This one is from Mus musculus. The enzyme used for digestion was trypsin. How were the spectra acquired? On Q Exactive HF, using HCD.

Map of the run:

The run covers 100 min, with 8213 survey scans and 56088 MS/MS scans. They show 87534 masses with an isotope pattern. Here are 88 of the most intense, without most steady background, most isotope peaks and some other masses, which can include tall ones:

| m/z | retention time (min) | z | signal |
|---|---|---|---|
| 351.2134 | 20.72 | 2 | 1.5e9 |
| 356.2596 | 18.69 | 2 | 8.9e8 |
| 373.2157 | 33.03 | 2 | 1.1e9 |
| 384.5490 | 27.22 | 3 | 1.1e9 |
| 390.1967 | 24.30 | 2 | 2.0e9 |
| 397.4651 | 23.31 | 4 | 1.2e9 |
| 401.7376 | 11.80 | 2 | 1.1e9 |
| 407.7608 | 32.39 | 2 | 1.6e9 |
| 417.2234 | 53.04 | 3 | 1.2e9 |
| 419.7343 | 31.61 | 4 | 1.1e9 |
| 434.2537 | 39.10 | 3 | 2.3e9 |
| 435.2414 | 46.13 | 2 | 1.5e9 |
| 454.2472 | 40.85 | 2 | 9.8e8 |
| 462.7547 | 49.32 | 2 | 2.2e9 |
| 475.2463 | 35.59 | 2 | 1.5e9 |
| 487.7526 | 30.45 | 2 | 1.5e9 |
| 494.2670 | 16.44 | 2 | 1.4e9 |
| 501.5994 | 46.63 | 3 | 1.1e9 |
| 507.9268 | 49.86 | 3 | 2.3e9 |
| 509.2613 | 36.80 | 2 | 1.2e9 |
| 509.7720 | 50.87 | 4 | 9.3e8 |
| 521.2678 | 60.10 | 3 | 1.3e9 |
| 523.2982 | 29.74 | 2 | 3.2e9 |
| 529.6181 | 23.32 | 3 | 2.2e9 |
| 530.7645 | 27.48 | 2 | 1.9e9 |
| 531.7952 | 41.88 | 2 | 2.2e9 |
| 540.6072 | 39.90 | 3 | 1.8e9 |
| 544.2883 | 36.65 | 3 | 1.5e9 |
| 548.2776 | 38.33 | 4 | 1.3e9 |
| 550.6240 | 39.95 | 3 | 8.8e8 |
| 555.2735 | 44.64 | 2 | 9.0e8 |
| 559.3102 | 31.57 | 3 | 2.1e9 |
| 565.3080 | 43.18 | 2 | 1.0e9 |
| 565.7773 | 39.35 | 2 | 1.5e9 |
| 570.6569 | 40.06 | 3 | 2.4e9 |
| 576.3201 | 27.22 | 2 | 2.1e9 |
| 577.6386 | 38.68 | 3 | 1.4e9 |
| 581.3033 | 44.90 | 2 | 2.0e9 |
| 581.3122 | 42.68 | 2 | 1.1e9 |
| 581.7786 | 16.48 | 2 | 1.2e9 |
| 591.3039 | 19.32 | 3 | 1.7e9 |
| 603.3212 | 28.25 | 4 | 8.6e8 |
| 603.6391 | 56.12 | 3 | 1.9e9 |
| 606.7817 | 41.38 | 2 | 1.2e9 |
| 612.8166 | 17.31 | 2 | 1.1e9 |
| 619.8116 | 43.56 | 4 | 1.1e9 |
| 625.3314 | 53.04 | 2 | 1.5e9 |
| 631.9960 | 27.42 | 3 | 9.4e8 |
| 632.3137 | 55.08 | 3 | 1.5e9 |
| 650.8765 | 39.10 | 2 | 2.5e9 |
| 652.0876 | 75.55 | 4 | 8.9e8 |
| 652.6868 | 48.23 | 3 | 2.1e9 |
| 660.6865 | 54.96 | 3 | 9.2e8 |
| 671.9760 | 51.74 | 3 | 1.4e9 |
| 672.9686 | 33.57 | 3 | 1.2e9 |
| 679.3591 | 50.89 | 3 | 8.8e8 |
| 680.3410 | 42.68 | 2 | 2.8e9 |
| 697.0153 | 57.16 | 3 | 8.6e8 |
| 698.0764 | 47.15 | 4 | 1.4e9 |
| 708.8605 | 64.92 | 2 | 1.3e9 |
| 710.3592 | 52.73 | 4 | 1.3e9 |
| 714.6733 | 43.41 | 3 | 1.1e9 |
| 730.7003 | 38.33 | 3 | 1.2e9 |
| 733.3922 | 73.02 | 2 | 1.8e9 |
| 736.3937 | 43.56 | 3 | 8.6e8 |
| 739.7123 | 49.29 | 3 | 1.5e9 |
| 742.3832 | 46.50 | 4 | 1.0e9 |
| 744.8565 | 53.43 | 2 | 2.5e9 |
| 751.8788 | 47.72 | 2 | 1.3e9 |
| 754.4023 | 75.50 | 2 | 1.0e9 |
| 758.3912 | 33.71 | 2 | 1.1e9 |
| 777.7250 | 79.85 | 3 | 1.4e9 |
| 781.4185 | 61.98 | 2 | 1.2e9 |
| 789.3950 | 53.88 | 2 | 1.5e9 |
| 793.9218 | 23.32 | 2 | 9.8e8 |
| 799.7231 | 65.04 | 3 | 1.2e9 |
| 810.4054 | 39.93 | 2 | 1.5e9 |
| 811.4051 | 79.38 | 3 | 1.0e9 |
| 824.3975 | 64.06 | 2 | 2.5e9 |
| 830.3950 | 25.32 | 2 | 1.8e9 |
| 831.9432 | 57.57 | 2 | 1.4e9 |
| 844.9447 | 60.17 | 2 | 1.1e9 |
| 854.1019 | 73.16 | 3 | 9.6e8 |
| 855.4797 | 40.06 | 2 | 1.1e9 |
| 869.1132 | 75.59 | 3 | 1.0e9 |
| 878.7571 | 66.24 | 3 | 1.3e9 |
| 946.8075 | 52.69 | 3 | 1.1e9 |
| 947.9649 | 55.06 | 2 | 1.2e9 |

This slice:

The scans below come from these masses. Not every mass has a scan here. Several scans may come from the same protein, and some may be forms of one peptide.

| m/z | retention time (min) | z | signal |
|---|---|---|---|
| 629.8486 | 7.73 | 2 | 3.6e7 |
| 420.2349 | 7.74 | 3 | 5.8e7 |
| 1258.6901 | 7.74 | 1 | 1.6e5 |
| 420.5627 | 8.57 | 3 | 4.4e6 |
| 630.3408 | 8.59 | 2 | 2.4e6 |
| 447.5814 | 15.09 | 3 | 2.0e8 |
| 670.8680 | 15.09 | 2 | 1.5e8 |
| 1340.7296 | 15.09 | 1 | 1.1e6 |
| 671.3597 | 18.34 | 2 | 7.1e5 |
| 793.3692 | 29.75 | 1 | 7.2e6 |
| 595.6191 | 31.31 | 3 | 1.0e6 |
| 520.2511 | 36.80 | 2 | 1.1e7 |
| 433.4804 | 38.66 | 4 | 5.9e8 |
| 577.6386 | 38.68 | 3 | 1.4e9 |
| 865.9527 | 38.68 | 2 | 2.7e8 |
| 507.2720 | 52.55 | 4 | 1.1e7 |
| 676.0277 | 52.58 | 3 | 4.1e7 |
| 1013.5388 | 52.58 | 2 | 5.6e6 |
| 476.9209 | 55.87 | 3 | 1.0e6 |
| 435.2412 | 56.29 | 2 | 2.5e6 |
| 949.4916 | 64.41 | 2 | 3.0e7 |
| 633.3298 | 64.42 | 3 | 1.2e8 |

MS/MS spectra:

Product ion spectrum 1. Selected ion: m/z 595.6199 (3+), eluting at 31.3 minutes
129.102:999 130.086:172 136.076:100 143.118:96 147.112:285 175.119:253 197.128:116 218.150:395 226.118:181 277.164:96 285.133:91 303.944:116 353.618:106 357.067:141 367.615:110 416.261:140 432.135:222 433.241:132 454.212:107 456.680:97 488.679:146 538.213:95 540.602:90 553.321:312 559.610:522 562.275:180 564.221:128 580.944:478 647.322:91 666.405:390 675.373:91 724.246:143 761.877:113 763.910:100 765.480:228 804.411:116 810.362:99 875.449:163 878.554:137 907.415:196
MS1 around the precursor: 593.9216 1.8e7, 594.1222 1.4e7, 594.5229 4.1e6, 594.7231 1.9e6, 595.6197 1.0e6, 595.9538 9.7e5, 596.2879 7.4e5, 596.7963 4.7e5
Assigned peaks: 175.119 -> y1, 416.261 -> y3, 553.321 -> y4, 277.164 -> y4²⁺, 666.405 -> y5, 765.480 -> y6, 878.554 -> y7, 647.322 -> y10-H2O²⁺, 226.118 -> int PGA
Peptide call: TPGAM(ox)EHELVLHQLR with a calcium ion in place of two protons (+37.947 Da) (unlocalised) [0.30]; TP(ox)GAMEHELVLHQLR plus a calcium ion in place of two protons (+37.947 Da), site not determined [0.05]
Source protein: Myosin-4 (Myh4, Q5SX39) (or a close relative), if the peptide is right

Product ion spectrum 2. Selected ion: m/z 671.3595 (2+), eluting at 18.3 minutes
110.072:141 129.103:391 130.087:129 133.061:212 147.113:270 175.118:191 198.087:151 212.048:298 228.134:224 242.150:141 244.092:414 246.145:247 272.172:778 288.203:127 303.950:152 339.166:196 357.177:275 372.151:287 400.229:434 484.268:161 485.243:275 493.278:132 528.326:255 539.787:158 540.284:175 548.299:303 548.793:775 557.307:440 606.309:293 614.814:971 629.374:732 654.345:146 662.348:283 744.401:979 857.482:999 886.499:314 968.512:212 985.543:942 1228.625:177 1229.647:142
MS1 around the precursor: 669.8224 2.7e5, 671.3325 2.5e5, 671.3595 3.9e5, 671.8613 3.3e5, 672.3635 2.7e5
Assigned peaks: 175.118 -> y1, 272.172 -> y2, 400.229 -> y3, 528.326 -> y4, 629.374 -> y5, 744.401 -> y6, 857.482 -> y7, 985.543 -> y8, 493.278 -> y8²⁺, 557.307 -> y9²⁺, 1228.625 -> y10, 614.814 -> y10²⁺, 357.177 -> b3, 485.243 -> b4, 968.512 -> y8-NH3, 484.268 -> y8-H2O²⁺, 548.299 -> y9-H2O²⁺, 548.793 -> y9-NH3²⁺, 606.309 -> y10-NH3²⁺, 339.166 -> b3-H2O, 662.348 -> prec-H2O²⁺, 242.150 -> int QL, 244.092 -> int N(deam)Q, 372.151 -> int N(deam)QQ
Peptide call: IN(deam)QQLDTKQPR [0.80]; INQ(deam)QLDTKQPR [0.15]
Source protein: Myosin-4 (Myh4, Q5SX39) (or a close relative)

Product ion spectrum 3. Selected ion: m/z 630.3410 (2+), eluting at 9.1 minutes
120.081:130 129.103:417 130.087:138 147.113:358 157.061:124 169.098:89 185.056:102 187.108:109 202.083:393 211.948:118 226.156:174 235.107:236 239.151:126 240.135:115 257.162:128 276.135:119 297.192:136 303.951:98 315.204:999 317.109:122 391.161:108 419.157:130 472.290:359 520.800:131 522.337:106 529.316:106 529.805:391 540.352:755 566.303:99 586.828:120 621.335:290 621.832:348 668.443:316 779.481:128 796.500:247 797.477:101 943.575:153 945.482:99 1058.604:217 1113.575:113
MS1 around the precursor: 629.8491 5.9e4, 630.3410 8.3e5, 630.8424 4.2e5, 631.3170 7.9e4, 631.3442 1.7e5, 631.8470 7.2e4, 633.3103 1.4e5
Assigned peaks: 147.113 -> y1, 315.204 -> y3, 540.352 -> y5, 668.443 -> y6, 796.500 -> y7, 943.575 -> y8, 472.290 -> y8²⁺, 1058.604 -> y9, 529.805 -> y9²⁺, 586.828 -> y10²⁺, 202.083 -> b2, 317.109 -> b3, 945.482 -> b8, 1113.575 -> b10, 129.103 -> y1-H2O, 130.087 -> y1-NH3, 297.192 -> y3-H2O, 779.481 -> y7-NH3, 185.056 -> b2-NH3, 621.335 -> prec-H2O²⁺, 621.832 -> prec-NH3²⁺, 169.098 -> int PA, 226.156 -> int KP, 257.162 -> int QK, 276.135 -> int FQ, 391.161 -> int N(deam)FQ, 120.081 -> immonium F
Peptide call: SNN(deam)FQKPKPAK [0.99]
Source protein: Myosin-4 (Myh4, Q5SX39) (or a close relative)

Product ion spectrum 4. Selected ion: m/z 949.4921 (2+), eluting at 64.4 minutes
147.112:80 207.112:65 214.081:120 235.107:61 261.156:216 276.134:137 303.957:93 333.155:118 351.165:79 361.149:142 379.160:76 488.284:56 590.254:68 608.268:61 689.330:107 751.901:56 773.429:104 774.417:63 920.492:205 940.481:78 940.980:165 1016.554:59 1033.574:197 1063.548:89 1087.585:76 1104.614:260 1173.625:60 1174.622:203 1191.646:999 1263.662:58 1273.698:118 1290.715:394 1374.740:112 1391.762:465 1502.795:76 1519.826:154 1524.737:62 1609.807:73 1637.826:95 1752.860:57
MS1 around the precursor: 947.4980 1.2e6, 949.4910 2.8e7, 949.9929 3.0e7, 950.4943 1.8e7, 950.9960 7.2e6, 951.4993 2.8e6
Assigned peaks: 147.112 -> y1, 261.156 -> y2, 488.284 -> y4, 773.429 -> y6, 920.492 -> y7, 1033.574 -> y8, 1104.614 -> y9, 1191.646 -> y10, 1290.715 -> y11, 1391.762 -> y12, 1519.826 -> y13, 379.160 -> b4, 608.268 -> b6, 1524.737 -> b14, 1637.826 -> b15, 1016.554 -> y8-NH3, 1087.585 -> y9-NH3, 1173.625 -> y10-H2O, 1174.622 -> y10-NH3, 1273.698 -> y11-NH3, 1374.740 -> y12-NH3, 1502.795 -> y13-NH3, 751.901 -> y13-NH3²⁺, 214.081 -> b3-H2O, 361.149 -> b4-H2O, 590.254 -> b6-H2O, 689.330 -> b7-H2O, 351.165 -> a4, 940.481 -> prec-H2O²⁺, 940.980 -> prec-NH3²⁺, 207.112 -> int SF-CO, 235.107 -> int SF, 276.134 -> int FQ
Peptide call: GSSFQTVSALFRENLNK [0.99]
Source protein: Myosin-4 (Myh4, Q5SX39) (or a close relative)

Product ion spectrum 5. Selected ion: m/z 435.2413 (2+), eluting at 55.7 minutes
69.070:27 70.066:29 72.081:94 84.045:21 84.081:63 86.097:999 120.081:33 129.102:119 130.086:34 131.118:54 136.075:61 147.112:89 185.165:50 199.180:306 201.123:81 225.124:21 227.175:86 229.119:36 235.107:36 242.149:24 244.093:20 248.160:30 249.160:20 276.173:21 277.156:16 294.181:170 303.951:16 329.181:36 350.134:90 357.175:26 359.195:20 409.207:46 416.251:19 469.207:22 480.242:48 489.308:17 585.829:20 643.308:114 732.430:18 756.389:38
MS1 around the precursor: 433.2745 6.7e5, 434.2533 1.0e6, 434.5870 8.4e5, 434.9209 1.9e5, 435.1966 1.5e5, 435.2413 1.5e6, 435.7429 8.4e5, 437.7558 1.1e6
Assigned peaks: 147.112 -> y1, 294.181 -> y2, 409.207 -> y3, 480.242 -> y4, 643.308 -> y5, 756.389 -> y6, 227.175 -> b2, 129.102 -> y1-H2O, 130.086 -> y1-NH3, 277.156 -> y2-NH3, 199.180 -> a2, 235.107 -> int YA, 350.134 -> int YAD, 84.081 -> immonium K-NH3, 86.097 -> immonium L/I, 120.081 -> immonium F, 136.075 -> immonium Y
Peptide call: ILYADFK [0.99]
Source protein: Myosin-4 (Myh4, Q5SX39) (or a close relative)

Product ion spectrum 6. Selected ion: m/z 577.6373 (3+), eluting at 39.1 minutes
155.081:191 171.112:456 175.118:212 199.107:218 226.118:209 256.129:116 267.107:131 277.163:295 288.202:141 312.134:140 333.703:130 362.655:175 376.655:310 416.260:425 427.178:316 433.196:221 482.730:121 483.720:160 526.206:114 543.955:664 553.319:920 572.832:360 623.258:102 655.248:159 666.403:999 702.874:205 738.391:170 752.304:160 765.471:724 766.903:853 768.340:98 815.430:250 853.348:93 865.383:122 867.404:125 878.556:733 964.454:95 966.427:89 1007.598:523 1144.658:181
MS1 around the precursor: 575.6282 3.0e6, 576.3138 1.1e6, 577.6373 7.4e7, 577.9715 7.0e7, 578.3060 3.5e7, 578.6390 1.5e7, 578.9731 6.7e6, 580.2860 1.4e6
Assigned peaks: 175.118 -> y1, 288.202 -> y2, 416.260 -> y3, 553.319 -> y4, 277.163 -> y4²⁺, 666.403 -> y5, 333.703 -> y5²⁺, 765.471 -> y6, 878.556 -> y7, 1007.598 -> y8, 1144.658 -> y9, 572.832 -> y9²⁺, 702.874 -> y11²⁺, 738.391 -> y12²⁺, 766.903 -> y13²⁺, 815.430 -> y14²⁺, 543.955 -> y14³⁺, 199.107 -> b2, 256.129 -> b3, 362.655 -> b7²⁺, 853.348 -> b8, 427.178 -> b8²⁺, 966.427 -> b9, 483.720 -> b9²⁺, 171.112 -> a2, 155.081 -> int PG, 226.118 -> int PGA, 267.107 -> int EH, 623.258 -> int PGAMEH
Peptide call: TPGAMEHELVLHQLR [0.99]
Source protein: Myosin-4 (Myh4, Q5SX39) (or a close relative)

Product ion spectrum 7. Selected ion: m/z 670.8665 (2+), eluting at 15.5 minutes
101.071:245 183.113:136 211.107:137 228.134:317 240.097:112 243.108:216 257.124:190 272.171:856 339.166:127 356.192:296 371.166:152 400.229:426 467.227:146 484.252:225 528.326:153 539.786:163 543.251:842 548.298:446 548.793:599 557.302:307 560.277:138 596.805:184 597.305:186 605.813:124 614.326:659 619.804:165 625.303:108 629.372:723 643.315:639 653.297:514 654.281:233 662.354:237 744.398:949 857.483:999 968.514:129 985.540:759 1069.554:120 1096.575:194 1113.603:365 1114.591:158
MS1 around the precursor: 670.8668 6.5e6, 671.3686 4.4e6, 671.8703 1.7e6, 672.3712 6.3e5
Assigned peaks: 272.171 -> y2, 400.229 -> y3, 528.326 -> y4, 629.372 -> y5, 744.398 -> y6, 857.483 -> y7, 985.540 -> y8, 1113.603 -> y9, 557.302 -> y9²⁺, 614.326 -> y10²⁺, 228.134 -> b2, 356.192 -> b3, 484.252 -> b4, 1069.554 -> b9, 968.514 -> y8-NH3, 1096.575 -> y9-NH3, 548.298 -> y9-H2O²⁺, 548.793 -> y9-NH3²⁺, 605.813 -> y10-NH3²⁺, 211.107 -> b2-NH3, 339.166 -> b3-NH3, 467.227 -> b4-NH3, 662.354 -> prec-NH3²⁺, 243.108 -> int NQ, 257.124 -> int QQ, 371.166 -> int NQQ, 101.071 -> immonium Q
Peptide call: INQQLDTKQPR [0.99]
Source protein: Myosin-4 (Myh4, Q5SX39) (or a close relative)

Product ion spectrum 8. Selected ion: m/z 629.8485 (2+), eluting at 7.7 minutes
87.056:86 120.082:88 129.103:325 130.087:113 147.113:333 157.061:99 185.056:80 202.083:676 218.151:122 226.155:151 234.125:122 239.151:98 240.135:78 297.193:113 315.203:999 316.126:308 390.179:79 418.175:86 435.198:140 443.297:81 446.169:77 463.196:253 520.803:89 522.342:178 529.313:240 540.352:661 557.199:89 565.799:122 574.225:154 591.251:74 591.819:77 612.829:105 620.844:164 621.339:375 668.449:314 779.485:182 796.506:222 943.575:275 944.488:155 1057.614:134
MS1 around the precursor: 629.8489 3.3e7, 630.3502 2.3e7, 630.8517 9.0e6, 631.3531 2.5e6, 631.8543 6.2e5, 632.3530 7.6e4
Compared with scan 3, this peptide measures about 0.99 Da lighter. The peaks in common include that scan's b2, y1, y3, y5, y6, y7 and y8. Moved by the same mass, divided by the ion's charge: scan 3's b3 to 316.126, y9 to 1057.614, y9²⁺ to 529.313.
Assigned peaks: 147.113 -> y1, 218.151 -> y2, 315.203 -> y3, 443.297 -> y4, 540.352 -> y5, 668.449 -> y6, 796.506 -> y7, 943.575 -> y8, 1057.614 -> y9, 529.313 -> y9²⁺, 202.083 -> b2, 316.126 -> b3, 463.196 -> b4, 591.251 -> b5, 129.103 -> y1-H2O, 130.087 -> y1-NH3, 297.193 -> y3-H2O, 779.485 -> y7-NH3, 520.803 -> y9-NH3²⁺, 185.056 -> b2-NH3, 446.169 -> b4-NH3, 574.225 -> b5-NH3, 435.198 -> a4, 620.844 -> prec-H2O²⁺, 621.339 -> prec-NH3²⁺, 226.155 -> int KP, 390.179 -> int NFQ, 87.056 -> immonium N, 120.082 -> immonium F
Peptide call: SNNFQKPKPAK [0.99]
Source protein: Myosin-4 (Myh4, Q5SX39) (or a close relative)

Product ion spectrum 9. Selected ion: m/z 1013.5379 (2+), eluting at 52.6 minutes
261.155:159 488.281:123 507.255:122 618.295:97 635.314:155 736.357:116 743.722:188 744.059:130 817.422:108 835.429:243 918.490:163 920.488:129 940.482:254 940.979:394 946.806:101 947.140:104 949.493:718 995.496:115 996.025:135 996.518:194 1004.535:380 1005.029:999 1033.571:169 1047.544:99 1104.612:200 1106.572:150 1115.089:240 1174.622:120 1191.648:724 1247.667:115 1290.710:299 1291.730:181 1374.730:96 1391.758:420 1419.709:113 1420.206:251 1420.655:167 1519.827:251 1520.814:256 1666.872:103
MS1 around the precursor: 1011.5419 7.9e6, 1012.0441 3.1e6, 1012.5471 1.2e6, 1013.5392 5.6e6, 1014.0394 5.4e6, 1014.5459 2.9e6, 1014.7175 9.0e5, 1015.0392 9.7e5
Compared with scan 4, the neutral mass is about 128.09 Da heavier. Shared peaks include scan 4's y4, y7, y8, y9, y10, y11, y12 and y13. Shifted by that mass: scan 4's b4 to 507.255 (b5 here), b6 to 736.357 (b7 here).
Assigned peaks: 261.155 -> y2, 488.281 -> y4, 920.488 -> y7, 1033.571 -> y8, 1104.612 -> y9, 1191.648 -> y10, 1290.710 -> y11, 1391.758 -> y12, 1519.827 -> y13, 1666.872 -> y14, 949.493 -> y17²⁺, 507.255 -> b5, 635.314 -> b6, 736.357 -> b7, 835.429 -> b8, 1106.572 -> b11, 940.482 -> b17²⁺, 1174.622 -> y10-NH3, 1374.730 -> y12-NH3, 940.979 -> y17-NH3²⁺, 618.295 -> b6-NH3, 817.422 -> b8-H2O, 1004.535 -> prec-H2O²⁺, 1005.029 -> prec-NH3²⁺
Peptide call: KGSSFQTVSALFRENLNK [0.99]
Source protein: Myosin-4 (Myh4, Q5SX39) (or a close relative)

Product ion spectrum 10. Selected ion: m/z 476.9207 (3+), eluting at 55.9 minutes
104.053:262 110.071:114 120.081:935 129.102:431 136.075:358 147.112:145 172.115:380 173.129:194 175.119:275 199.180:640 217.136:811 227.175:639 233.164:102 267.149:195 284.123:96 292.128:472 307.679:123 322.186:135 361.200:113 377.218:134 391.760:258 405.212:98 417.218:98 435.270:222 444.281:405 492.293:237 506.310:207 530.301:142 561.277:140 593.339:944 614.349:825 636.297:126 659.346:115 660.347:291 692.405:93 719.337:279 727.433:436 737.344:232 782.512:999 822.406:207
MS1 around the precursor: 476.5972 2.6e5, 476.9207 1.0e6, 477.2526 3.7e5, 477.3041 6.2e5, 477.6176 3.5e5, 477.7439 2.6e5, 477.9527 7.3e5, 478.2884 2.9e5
Assigned peaks: 175.119 -> y1, 322.186 -> y2, 435.270 -> y3, 506.310 -> y4, 593.339 -> y5, 692.405 -> y6, 636.297 -> b6, 737.344 -> b7, 719.337 -> b7-H2O, 120.081 -> immonium F
Peptide call: KGSSFQ(deam)TVSALFR [0.95]
Source protein: Myosin-4 (Myh4, Q5SX39) (or a close relative)

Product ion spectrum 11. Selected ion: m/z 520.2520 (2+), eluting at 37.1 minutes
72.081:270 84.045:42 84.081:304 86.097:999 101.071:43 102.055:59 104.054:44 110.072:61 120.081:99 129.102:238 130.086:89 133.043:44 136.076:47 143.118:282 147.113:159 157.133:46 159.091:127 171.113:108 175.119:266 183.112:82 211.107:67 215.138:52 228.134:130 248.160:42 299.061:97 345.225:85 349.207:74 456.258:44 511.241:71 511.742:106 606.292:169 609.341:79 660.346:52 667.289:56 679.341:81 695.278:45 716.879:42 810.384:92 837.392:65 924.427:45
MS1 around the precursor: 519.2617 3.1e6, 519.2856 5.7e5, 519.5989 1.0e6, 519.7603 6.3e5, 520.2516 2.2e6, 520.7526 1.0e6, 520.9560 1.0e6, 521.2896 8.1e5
Assigned peaks: none made
Peptide call: unassigned

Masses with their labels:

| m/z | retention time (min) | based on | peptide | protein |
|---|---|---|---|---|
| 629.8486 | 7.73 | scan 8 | SNNFQKPKPAK | Myh4 (or a close relative) |
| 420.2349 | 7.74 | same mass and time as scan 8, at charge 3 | SNNFQKPKPAK | Myh4 (or a close relative) |
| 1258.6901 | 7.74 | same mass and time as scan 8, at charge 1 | SNNFQKPKPAK | Myh4 (or a close relative) |
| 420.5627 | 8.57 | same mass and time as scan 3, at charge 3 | SNN(deam)FQKPKPAK | Myh4 (or a close relative) |
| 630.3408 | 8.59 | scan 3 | SNN(deam)FQKPKPAK | Myh4 (or a close relative) |
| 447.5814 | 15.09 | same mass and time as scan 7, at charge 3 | INQQLDTKQPR | Myh4 (or a close relative) |
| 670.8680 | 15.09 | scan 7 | INQQLDTKQPR | Myh4 (or a close relative) |
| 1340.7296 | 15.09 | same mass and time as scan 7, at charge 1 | INQQLDTKQPR | Myh4 (or a close relative) |
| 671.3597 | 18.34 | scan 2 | IN(deam)QQLDTKQPR (site uncertain) | Myh4 (or a close relative) |
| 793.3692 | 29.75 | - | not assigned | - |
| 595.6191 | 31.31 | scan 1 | TPGAM(ox)EHELVLHQLR + a calcium ion in place of two protons (+37.947 Da) (site open) (only a guess) | Myh4 (or a close relative), if the peptide is right |
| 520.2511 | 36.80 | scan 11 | not assigned | - |
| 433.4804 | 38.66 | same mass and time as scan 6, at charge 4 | TPGAMEHELVLHQLR | Myh4 (or a close relative) |
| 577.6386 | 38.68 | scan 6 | TPGAMEHELVLHQLR | Myh4 (or a close relative) |
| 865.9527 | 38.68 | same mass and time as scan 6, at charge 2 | TPGAMEHELVLHQLR | Myh4 (or a close relative) |
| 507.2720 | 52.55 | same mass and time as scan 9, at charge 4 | KGSSFQTVSALFRENLNK | Myh4 (or a close relative) |
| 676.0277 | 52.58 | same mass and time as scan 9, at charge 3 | KGSSFQTVSALFRENLNK | Myh4 (or a close relative) |
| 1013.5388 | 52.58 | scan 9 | KGSSFQTVSALFRENLNK | Myh4 (or a close relative) |
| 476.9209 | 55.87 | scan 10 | KGSSFQ(deam)TVSALFR | Myh4 (or a close relative) |
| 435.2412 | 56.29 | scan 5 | ILYADFK | Myh4 (or a close relative) |
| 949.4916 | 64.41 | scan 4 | GSSFQTVSALFRENLNK | Myh4 (or a close relative) |
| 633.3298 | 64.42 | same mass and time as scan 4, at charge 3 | GSSFQTVSALFRENLNK | Myh4 (or a close relative) |

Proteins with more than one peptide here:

- Scans 2, 3, 4, 5, 6, 7, 8, 9 and 10: 7 peptides of Myosin-4 (Myh4, Q5SX39). These scans cover residues 446-456, 563-573, 644-661, 684-698 and 717-723 of its 1939 residues. Each could also come from a close relative. Scan 1 may belong here too.